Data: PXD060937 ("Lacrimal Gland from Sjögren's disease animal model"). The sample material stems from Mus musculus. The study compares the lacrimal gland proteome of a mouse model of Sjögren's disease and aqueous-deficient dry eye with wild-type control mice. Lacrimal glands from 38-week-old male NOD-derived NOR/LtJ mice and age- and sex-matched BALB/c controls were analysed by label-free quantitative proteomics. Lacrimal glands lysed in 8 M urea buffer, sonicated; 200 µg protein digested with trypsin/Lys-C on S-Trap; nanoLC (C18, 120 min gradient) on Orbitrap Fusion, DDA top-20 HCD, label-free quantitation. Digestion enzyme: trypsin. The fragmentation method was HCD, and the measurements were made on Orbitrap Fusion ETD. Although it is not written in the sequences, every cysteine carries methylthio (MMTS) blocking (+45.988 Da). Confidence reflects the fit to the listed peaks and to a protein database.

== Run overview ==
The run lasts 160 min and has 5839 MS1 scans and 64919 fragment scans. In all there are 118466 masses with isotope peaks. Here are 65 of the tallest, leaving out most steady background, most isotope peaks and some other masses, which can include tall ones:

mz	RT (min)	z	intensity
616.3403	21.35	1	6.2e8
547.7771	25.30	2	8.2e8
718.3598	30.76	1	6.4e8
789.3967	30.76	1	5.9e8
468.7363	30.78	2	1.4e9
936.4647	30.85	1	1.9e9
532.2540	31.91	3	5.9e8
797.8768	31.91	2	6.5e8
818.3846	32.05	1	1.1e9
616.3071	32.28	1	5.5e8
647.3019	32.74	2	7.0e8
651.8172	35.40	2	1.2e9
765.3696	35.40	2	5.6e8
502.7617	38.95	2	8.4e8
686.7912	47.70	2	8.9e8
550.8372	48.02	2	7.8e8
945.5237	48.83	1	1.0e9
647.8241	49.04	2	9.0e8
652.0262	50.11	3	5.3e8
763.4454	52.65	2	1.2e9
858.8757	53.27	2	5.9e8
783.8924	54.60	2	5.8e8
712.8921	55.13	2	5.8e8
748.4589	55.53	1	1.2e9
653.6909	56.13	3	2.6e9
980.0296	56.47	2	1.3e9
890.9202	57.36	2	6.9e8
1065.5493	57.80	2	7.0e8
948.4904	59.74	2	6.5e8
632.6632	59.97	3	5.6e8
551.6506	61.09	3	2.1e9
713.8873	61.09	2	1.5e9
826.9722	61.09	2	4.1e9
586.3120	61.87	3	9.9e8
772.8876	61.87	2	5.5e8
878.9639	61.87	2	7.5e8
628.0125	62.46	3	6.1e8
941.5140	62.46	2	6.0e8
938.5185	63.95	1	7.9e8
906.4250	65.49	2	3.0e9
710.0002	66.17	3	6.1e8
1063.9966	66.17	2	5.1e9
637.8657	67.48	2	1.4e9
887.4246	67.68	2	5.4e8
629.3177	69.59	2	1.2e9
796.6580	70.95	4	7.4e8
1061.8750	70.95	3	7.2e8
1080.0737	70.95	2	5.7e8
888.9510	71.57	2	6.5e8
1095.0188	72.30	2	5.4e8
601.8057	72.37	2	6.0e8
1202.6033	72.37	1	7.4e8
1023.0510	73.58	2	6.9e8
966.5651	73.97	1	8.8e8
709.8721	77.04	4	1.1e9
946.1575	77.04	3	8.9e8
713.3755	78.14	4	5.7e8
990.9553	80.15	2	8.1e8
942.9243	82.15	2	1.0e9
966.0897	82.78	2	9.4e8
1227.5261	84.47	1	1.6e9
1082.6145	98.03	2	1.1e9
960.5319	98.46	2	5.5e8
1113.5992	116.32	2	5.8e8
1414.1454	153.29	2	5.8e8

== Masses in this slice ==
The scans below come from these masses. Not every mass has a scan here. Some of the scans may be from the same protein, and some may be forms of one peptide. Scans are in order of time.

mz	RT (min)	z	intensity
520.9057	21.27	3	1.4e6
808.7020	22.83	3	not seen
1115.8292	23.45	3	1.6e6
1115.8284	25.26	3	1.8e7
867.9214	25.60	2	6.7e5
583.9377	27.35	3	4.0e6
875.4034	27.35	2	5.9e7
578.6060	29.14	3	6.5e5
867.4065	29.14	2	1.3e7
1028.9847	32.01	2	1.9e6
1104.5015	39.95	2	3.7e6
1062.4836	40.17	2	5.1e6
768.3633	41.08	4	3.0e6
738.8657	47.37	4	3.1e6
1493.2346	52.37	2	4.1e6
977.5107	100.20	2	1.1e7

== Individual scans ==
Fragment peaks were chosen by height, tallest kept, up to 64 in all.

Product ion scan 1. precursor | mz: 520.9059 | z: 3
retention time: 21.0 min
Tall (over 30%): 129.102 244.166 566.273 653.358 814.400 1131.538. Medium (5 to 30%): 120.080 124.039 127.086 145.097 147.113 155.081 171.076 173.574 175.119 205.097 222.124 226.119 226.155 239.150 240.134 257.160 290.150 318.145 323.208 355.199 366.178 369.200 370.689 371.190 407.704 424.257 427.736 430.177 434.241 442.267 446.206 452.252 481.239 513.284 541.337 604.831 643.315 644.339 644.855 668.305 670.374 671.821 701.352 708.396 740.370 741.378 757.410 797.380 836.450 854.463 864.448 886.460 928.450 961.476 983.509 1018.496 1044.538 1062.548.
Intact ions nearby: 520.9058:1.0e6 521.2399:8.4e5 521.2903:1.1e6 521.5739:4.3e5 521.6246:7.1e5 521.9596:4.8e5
Peak assignments: 175.12 y_1, 369.20 y_3, 701.35 y_6, 814.40 y_7, 407.70 y_7++, 961.48 y_8, 481.24 y_8++, 1018.50 y_9, 1131.54 y_10, 566.27 y_10++, 668.31 y_12++, 155.08 b_2, 226.12 b_3, 430.18 b_5, 797.38 y_7-NH3, 366.18 b_5-CH4SO, 127.09 a_2, 171.08 internal-P(+15.99)G, 205.10 internal-GF, 318.15 internal-P(+15.99)GF, 446.21 internal-P(+15.99)GM(+15.99)K, 120.08 F immonium
What it could be:
#1 GPAGM(+15.99)P(+15.99)GFP(+15.99)GM(+15.99)KGHR - favoured
From: Collagen alpha-1(III) chain (Col3a1, P08121), if the peptide is right

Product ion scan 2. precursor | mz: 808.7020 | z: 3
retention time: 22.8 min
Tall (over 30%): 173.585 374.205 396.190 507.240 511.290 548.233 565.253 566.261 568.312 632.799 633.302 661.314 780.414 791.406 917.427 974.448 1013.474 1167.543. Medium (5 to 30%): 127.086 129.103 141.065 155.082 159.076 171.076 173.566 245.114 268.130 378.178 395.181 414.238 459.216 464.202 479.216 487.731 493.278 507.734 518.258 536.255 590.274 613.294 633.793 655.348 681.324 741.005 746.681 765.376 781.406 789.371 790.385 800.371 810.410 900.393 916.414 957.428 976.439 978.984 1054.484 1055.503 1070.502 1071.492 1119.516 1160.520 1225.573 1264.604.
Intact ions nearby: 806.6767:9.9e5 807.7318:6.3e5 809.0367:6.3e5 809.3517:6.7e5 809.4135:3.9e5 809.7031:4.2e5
Peak assignments: 374.21 y_4, 518.26 y_6, 916.41 y_10, 1013.47 y_11, 507.24 y_11++, 1070.50 y_12, 1167.54 y_13, 1264.60 y_14, 632.80 y_14++, 661.31 y_15++, 789.37 y_18++, 1119.52 y_25++, 746.68 y_25+++, 1160.52 b_13, 129.10 y_1-H2O, 1054.48 y_24-NH3++, 957.43 b_11-H2O, 479.22 b_11-H2O++, 159.08 a_2, 268.13 internal-P(+15.99)GP, 396.19 internal-P(+15.99)GPQ, 590.27 internal-P(+15.99)GPQGH, 633.30 y_14++ M+1
What it could be:
#1 GEP(+15.99)GPQGHAGAQGPPGPP(+15.99)GNNGSP(+15.99)GGK - outside chance
From: Collagen alpha-1(III) chain (Col3a1, P08121), if the peptide is right

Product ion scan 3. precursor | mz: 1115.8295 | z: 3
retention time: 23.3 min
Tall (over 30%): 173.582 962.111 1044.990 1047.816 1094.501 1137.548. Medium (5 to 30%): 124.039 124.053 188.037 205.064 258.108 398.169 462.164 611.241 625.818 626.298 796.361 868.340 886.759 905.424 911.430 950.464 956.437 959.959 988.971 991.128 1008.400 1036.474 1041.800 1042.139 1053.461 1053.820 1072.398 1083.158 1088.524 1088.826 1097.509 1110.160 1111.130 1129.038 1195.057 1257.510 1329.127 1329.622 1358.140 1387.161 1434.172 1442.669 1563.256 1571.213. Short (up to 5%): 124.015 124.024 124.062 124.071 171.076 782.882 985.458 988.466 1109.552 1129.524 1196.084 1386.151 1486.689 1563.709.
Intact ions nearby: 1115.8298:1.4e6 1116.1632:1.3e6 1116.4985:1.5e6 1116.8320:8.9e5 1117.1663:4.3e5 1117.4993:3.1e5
Peak assignments: 950.46 y_10, 625.82 y_13++, 782.88 y_16++, 911.43 y_19++, 959.96 y_20++, 988.47 y_21++, 1044.99 y_22++, 1137.55 y_24++, 1195.06 y_25++, 1329.13 y_28++, 1386.15 y_30++, 1442.67 y_31++, 1571.21 y_34++, 1047.82 y_34+++, 205.06 b_2, 462.16 b_5, 1072.40 b_12, 1257.51 b_14, 1036.47 y_22-NH3++, 1129.04 y_24-NH3++, 1434.17 y_31-NH3++, 398.17 b_5-CH4SO, 1008.40 b_12-CH4SO, 1094.50 p-CH4SO+++, 1110.16 p-NH3+++, 171.08 internal-P(+15.99)G, 258.11 internal-P(+15.99)GS, 988.97 y_21++ M+1, 1329.62 y_28++ M+1
What it could be:
#1 GM(+15.99)P(+15.99)GSP(+15.99)GGPGNDGKP(+15.99)GPP(+15.99)GSQGESGRP(+15.99)GPP(+15.99)GPSGPR - outside chance
From: Collagen alpha-1(III) chain (Col3a1, P08121), if the peptide is right

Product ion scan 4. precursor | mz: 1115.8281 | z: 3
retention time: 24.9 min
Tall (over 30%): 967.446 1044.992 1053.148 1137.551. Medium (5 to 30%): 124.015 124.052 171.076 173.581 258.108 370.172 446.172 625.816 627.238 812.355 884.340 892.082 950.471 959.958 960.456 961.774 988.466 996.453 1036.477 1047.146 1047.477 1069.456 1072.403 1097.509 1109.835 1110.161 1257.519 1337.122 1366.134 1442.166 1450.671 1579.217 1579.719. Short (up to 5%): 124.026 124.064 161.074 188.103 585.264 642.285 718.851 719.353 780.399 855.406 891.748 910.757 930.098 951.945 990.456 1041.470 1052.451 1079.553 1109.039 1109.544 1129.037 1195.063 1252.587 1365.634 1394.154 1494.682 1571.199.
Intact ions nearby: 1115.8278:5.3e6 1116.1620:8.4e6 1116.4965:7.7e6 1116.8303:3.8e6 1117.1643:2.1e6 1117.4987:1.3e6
Peak assignments: 780.40 y_8, 950.47 y_10, 625.82 y_13++, 718.85 y_15++, 959.96 y_20++, 988.47 y_21++, 1044.99 y_22++, 1109.04 y_23++, 1137.55 y_24++, 1195.06 y_25++, 1337.12 y_28++, 1365.63 y_29++, 1394.15 y_30++, 1450.67 y_31++, 1579.22 y_34++, 1053.15 y_34+++, 446.17 b_5, 1072.40 b_12, 1257.52 b_14, 1036.48 y_22-NH3++, 1129.04 y_24-NH3++, 161.07 a_2, 1109.84 p-H2O+++, 1110.16 p-NH3+++, 171.08 internal-P(+15.99)G, 258.11 internal-P(+15.99)GS, 370.17 internal-PGSQ, 585.26 internal-P(+15.99)GNDGK, 719.35 y_15++ M+1, 960.46 y_20++ M+1, 1109.54 y_23++ M+1, 1366.13 y_29++ M+1, 1579.72 y_34++ M+1
What it could be:
#1 GMP(+15.99)GSP(+15.99)GGP(+15.99)GNDGKP(+15.99)GP(+15.99)PGSQGESGRP(+15.99)GP(+15.99)PGPSGPR - outside chance
#2 GM(+15.99)PGSP(+15.99)GGP(+15.99)GNDGKP(+15.99)GP(+15.99)PGSQGESGRP(+15.99)GPP(+15.99)GPSGPR - outside chance
#3 GM(+15.99)PGSP(+15.99)GGP(+15.99)GNDGKP(+15.99)GPP(+15.99)GSQGESGRP(+15.99)GP(+15.99)PGPSGPR - outside chance
Same sequence; the site is what is uncertain.
From: Collagen alpha-1(III) chain (Col3a1, P08121), if the peptide is right

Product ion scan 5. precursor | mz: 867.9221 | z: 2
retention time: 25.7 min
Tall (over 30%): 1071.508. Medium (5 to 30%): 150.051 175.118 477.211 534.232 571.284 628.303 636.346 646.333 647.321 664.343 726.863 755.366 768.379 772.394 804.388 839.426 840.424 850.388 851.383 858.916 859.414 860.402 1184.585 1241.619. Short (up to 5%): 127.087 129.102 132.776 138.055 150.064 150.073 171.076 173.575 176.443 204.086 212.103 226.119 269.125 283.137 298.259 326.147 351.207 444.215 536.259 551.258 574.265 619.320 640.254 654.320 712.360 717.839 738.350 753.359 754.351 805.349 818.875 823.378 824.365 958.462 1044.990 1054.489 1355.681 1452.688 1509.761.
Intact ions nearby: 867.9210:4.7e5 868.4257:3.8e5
Peak assignments: none made
What it could be: not identified

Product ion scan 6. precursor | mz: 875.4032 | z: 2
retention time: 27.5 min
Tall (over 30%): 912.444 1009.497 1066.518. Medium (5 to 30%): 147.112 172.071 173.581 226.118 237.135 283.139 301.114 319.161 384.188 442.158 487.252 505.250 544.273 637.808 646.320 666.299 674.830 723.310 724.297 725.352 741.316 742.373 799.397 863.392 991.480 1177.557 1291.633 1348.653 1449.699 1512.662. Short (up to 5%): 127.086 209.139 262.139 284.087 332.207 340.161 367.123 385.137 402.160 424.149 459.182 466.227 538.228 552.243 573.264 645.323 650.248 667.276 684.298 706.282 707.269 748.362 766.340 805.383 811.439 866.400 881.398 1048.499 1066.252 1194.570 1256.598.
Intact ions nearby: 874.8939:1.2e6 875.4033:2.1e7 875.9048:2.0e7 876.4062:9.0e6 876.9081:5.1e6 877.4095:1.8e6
Peak assignments: 147.11 y_1, 262.14 y_2, 319.16 y_3, 487.25 y_5, 544.27 y_6, 645.32 y_7, 742.37 y_8, 799.40 y_9, 912.44 y_10, 1009.50 y_11, 505.25 y_11++, 1066.52 y_12, 1194.57 y_13, 1291.63 y_14, 646.32 y_14++, 1348.65 y_15, 674.83 y_15++, 1449.70 y_16, 725.35 y_16++, 172.07 b_2, 301.11 b_3, 402.16 b_4, 459.18 b_5, 684.30 b_7, 741.32 b_8, 991.48 y_11-H2O, 1048.50 y_12-H2O, 1177.56 y_13-NH3, 637.81 y_14-NH3++, 284.09 b_3-NH3, 385.14 b_4-NH3, 442.16 b_5-NH3, 538.23 b_6-H2O, 667.28 b_7-NH3, 723.31 b_8-H2O, 724.30 b_8-NH3, 866.40 p-H2O++, 226.12 internal-PQ, 283.14 internal-GPQ, 340.16 internal-GPQG, 384.19 internal-TGPQ, 466.23 internal-PP(+15.99)GPT
What it could be:
#1 NGETGPQGPP(+15.99)GPTGPAGDK - probable
From: Collagen alpha-1(III) chain (Col3a1, P08121)

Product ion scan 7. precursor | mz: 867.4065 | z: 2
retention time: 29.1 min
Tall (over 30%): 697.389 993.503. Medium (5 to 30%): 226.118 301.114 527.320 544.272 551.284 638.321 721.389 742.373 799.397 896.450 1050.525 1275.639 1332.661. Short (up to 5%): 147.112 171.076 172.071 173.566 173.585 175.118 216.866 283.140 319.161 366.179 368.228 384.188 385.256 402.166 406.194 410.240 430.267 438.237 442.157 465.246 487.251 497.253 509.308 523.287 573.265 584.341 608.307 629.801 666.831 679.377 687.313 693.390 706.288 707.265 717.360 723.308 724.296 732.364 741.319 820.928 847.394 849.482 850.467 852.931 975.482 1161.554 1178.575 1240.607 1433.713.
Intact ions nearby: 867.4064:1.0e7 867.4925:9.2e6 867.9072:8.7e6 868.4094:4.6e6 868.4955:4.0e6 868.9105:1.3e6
Compared with scan 6, this peptide measures about 15.99 Da lighter. The peaks in common include scan 6's b_4, b_8, y_1, y_3, y_5, y_6, y_8 and y_9. Moved by the same mass, divided by the ion's charge: that scan's y_10 to 896.45, y_11 to 993.50, y_11++ to 497.25, y_12 to 1050.53, y_13 to 1178.58.
Peak assignments: 147.11 y_1, 319.16 y_3, 487.25 y_5, 544.27 y_6, 742.37 y_8, 799.40 y_9, 896.45 y_10, 993.50 y_11, 497.25 y_11++, 1050.53 y_12, 1178.58 y_13, 1275.64 y_14, 638.32 y_14++, 1332.66 y_15, 666.83 y_15++, 1433.71 y_16, 717.36 y_16++, 172.07 b_2, 301.11 b_3, 402.17 b_4, 741.32 b_8, 975.48 y_11-H2O, 1161.55 y_13-NH3, 629.80 y_14-NH3++, 442.16 b_5-NH3, 723.31 b_8-H2O, 724.30 b_8-NH3, 226.12 internal-PQ, 283.14 internal-GPQ, 384.19 internal-TGPQ
What it could be:
#1 NGETGPQGPPGPTGPAGDK - secure
From: Collagen alpha-1(III) chain (Col3a1, P08121)

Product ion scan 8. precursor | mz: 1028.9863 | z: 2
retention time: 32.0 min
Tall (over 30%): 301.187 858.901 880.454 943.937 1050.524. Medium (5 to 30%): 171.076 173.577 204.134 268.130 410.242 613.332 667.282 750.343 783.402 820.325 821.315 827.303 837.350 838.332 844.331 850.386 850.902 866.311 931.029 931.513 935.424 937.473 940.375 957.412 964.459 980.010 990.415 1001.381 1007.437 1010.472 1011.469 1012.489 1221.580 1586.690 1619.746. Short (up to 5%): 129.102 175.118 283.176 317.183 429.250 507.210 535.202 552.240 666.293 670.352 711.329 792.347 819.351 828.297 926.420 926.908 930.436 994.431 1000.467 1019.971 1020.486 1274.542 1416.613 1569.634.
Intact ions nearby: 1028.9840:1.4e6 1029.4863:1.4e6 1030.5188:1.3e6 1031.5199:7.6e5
Peak assignments: 204.13 y_2, 301.19 y_3, 429.25 y_5, 613.33 y_7, 670.35 y_8, 783.40 y_9, 880.45 y_10, 937.47 y_11, 1050.52 y_12, 1221.58 y_14, 1619.75 y_18, 858.90 y_19++, 943.94 y_21++, 1000.47 y_22++, 129.10 y_1-H2O, 283.18 y_3-H2O, 850.39 y_19-NH3++, 935.42 y_21-NH3++, 1020.49 p-NH3++, 171.08 internal-P(+15.99)G, 268.13 internal-P(+15.99)GP, 552.24 internal-P(+15.99)GPP(+15.99)GN
What it could be:
#1 GLP(+15.99)GPP(+15.99)GNNGNP(+15.99)GPP(+15.99)GPSGAPGK - favoured
From: Collagen alpha-1(III) chain (Col3a1, P08121), if the peptide is right

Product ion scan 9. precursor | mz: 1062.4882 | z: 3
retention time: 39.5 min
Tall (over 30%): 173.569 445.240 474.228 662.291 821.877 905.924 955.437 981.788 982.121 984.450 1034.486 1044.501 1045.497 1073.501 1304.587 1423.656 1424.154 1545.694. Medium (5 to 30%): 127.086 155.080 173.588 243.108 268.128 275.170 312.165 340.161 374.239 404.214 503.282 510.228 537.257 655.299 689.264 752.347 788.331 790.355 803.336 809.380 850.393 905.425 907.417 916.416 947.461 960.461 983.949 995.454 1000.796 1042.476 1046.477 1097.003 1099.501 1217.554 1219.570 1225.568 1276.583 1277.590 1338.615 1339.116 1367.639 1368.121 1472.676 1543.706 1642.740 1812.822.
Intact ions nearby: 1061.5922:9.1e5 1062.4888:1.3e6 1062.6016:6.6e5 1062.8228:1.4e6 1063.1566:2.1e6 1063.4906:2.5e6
Peak assignments: 474.23 y_4, 662.29 y_6, 790.36 y_7, 960.46 y_9, 1073.50 y_10, 537.26 y_10++, 1217.55 y_12, 1304.59 y_13, 1545.69 y_16, 1642.74 y_17, 821.88 y_17++, 850.39 y_18++, 1812.82 y_19, 955.44 y_20++, 983.95 y_21++, 1225.57 y_27++, 1338.62 y_29++, 1423.66 y_31++, 1000.80 y_33+++, 243.11 b_4, 340.16 b_5, 510.23 b_7, 1219.57 b_15, 1276.58 b_16, 1543.71 b_19, 905.92 b_22++, 312.17 a_5, 127.09 internal-GP-CO, 155.08 internal-GP, 268.13 internal-GPP(+15.99), 984.45 y_21++ M+1, 1277.59 b_16 M+1, 1339.12 y_29++ M+1, 1424.15 y_31++ M+1
What it could be:
#1 GGAGPP(+15.99)GPEGGKGP(+15.99)AGPP(+15.99)GPP(+15.99)GASGSP(+15.99)GLQGMP(+15.99)GER - outside chance
From: Collagen alpha-1(III) chain (Col3a1, P08121), if the peptide is right

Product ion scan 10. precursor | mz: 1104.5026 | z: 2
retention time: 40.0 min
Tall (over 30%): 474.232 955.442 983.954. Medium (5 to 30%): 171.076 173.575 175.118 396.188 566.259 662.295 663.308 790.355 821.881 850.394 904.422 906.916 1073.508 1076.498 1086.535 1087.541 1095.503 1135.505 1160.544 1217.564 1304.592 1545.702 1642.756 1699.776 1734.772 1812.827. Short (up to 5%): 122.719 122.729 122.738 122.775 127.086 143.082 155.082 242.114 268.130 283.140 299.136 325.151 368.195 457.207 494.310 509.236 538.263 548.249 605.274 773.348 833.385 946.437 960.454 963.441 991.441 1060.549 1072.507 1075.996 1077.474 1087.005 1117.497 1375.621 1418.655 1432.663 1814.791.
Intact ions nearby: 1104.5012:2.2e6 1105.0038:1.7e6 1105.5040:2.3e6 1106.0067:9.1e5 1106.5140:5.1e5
Peak assignments: 175.12 y_1, 474.23 y_4, 605.27 y_5, 662.30 y_6, 790.36 y_7, 960.45 y_9, 1073.51 y_10, 1160.54 y_11, 1217.56 y_12, 1304.59 y_13, 1375.62 y_14, 1432.66 y_15, 1545.70 y_16, 773.35 y_16++, 1642.76 y_17, 821.88 y_17++, 1699.78 y_18, 850.39 y_18++, 1812.83 y_19, 906.92 y_19++, 955.44 y_20++, 983.95 y_21++, 1076.00 y_23++, 171.08 b_2, 242.11 b_3, 299.14 b_4, 396.19 b_5, 509.24 b_6, 566.26 b_7, 663.31 b_8, 833.39 b_10, 904.42 b_11, 991.44 b_12, 1135.51 b_14, 1418.66 b_17, 1734.77 b_20, 457.21 y_4-NH3, 946.44 y_20-H2O++, 548.25 b_7-H2O, 1117.50 b_14-H2O, 143.08 a_2, 368.20 a_5, 538.26 a_7, 1095.50 p-H2O++, 127.09 internal-GP-CO, 155.08 internal-GP, 268.13 internal-GPP(+15.99), 325.15 internal-GPP(+15.99)G, 1076.50 y_23++ M+1
What it could be:
#1 GP(+15.99)AGPP(+15.99)GPP(+15.99)GASGSP(+15.99)GLQGMP(+15.99)GER - favoured
From: Collagen alpha-1(III) chain (Col3a1, P08121), if the peptide is right

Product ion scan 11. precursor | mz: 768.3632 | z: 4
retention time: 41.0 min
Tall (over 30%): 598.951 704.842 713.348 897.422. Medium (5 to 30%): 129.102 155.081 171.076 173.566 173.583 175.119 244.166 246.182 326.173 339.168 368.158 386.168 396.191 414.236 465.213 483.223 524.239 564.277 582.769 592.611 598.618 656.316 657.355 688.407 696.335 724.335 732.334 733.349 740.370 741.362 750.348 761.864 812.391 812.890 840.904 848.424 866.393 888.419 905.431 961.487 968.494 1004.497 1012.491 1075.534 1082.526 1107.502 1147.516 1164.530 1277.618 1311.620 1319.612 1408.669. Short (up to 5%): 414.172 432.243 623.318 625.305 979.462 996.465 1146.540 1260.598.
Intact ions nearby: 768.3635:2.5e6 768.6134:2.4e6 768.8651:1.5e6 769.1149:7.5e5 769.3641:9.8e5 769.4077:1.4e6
Peak assignments: 244.17 y_2, 414.24 y_4, 713.35 y_7, 1311.62 y_13, 656.32 y_13++, 1408.67 y_14, 704.84 y_14++, 733.35 y_15++, 761.86 y_16++, 812.39 y_17++, 840.90 y_18++, 897.42 y_19++, 598.62 y_19+++, 979.46 b_11, 1107.50 b_12, 1164.53 b_13, 1277.62 b_14, 129.10 y_1-H2O, 696.34 y_14-NH3++, 888.42 y_19-H2O++, 1147.52 b_13-NH3, 1260.60 b_14-NH3, 155.08 internal-GP, 171.08 internal-P(+15.99)G, 386.17 internal-P(+15.99)GTGG, 396.19 internal-P(+15.99)GPQ, 483.22 internal-P(+15.99)GTGGP, 598.95 y_19+++ M+1, 812.89 y_17++ M+1
What it could be:
#1 GDSGPP(+15.99)GPQGLQGIP(+15.99)GTGGPP(+15.99)GENGKP(+15.99)GEP(+15.99)GPK - outside chance
From: Collagen alpha-1(III) chain (Col3a1, P08121), if the peptide is right

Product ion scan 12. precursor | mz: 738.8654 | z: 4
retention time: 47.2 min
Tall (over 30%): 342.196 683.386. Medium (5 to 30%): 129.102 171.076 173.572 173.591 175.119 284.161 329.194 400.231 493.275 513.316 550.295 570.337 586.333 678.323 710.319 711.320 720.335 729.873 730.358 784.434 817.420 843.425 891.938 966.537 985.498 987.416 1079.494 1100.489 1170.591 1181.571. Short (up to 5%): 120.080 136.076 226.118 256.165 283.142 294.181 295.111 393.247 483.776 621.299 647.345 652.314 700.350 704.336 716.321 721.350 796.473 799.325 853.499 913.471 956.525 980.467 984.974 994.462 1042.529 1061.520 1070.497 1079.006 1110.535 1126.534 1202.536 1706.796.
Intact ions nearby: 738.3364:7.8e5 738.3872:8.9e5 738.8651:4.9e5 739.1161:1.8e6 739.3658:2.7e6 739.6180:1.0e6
Peak assignments: none made
What it could be: unknown

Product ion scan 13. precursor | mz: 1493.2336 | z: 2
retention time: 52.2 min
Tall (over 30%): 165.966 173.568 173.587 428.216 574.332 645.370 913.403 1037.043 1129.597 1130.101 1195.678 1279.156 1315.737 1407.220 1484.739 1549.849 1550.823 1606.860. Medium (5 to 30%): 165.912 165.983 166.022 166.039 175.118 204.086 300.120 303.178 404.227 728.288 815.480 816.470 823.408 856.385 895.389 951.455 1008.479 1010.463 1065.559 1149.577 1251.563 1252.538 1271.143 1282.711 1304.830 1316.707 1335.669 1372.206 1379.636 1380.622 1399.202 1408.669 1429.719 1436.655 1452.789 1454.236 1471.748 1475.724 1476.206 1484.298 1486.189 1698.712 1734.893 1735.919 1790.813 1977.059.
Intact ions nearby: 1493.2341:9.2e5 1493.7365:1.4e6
Peak assignments: 175.12 y_1, 303.18 y_3, 404.23 y_4, 574.33 y_6, 645.37 y_7, 815.48 y_9, 1195.68 y_13, 1282.71 y_14, 1452.79 y_16, 1549.85 y_17, 1606.86 y_18, 1734.89 y_19, 1037.04 y_23++, 1065.56 y_24++, 1129.60 y_25++, 1279.16 y_28++, 1407.22 y_31++, 728.29 b_8, 856.39 b_9, 913.40 b_10, 1010.46 b_11, 1251.56 b_14, 1379.64 b_15, 1436.66 b_16, 1790.81 b_20, 895.39 b_10-H2O, 1484.74 p-NH3++, 300.12 internal-P(+15.99)GE, 428.22 internal-P(+15.99)GEK, 1130.10 y_25++ M+1
What it could be:
#1 GDAGQP(+15.99)GEKGPP(+15.99)GAQGPP(+15.99)GSP(+15.99)GPLGIAGLTGAR - favoured
From: Collagen alpha-1(III) chain (Col3a1, P08121), if the peptide is right

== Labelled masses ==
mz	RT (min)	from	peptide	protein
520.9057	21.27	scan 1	GPAGM(+15.99)P(+15.99)GFP(+15.99)GM(+15.99)KGHR (uncertain)	Col3a1, if the peptide is right
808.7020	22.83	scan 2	GEP(+15.99)GPQGHAGAQGPPGPP(+15.99)GNNGSP(+15.99)GGK (only a guess)	Col3a1, if the peptide is right
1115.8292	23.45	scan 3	GM(+15.99)P(+15.99)GSP(+15.99)GGPGNDGKP(+15.99)GPP(+15.99)GSQGESGRP(+15.99)GPP(+15.99)GPSGPR (only a guess)	Col3a1, if the peptide is right
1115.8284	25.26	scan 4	GMP(+15.99)GSP(+15.99)GGP(+15.99)GNDGKP(+15.99)GP(+15.99)PGSQGESGRP(+15.99)GP(+15.99)PGPSGPR (only a guess)	Col3a1, if the peptide is right
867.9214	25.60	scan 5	unlabelled	-
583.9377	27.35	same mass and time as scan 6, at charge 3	NGETGPQGPP(+15.99)GPTGPAGDK	Col3a1
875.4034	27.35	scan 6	NGETGPQGPP(+15.99)GPTGPAGDK	Col3a1
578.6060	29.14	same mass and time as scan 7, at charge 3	NGETGPQGPPGPTGPAGDK	Col3a1
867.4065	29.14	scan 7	NGETGPQGPPGPTGPAGDK	Col3a1
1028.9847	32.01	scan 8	GLP(+15.99)GPP(+15.99)GNNGNP(+15.99)GPP(+15.99)GPSGAPGK (uncertain)	Col3a1, if the peptide is right
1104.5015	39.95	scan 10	GP(+15.99)AGPP(+15.99)GPP(+15.99)GASGSP(+15.99)GLQGMP(+15.99)GER (uncertain)	Col3a1, if the peptide is right
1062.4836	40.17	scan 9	GGAGPP(+15.99)GPEGGKGP(+15.99)AGPP(+15.99)GPP(+15.99)GASGSP(+15.99)GLQGMP(+15.99)GER (only a guess)	Col3a1, if the peptide is right
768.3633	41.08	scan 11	GDSGPP(+15.99)GPQGLQGIP(+15.99)GTGGPP(+15.99)GENGKP(+15.99)GEP(+15.99)GPK (only a guess)	Col3a1, if the peptide is right
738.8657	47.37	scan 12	unlabelled	-
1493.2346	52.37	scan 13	GDAGQP(+15.99)GEKGPP(+15.99)GAQGPP(+15.99)GSP(+15.99)GPLGIAGLTGAR (uncertain)	Col3a1, if the peptide is right
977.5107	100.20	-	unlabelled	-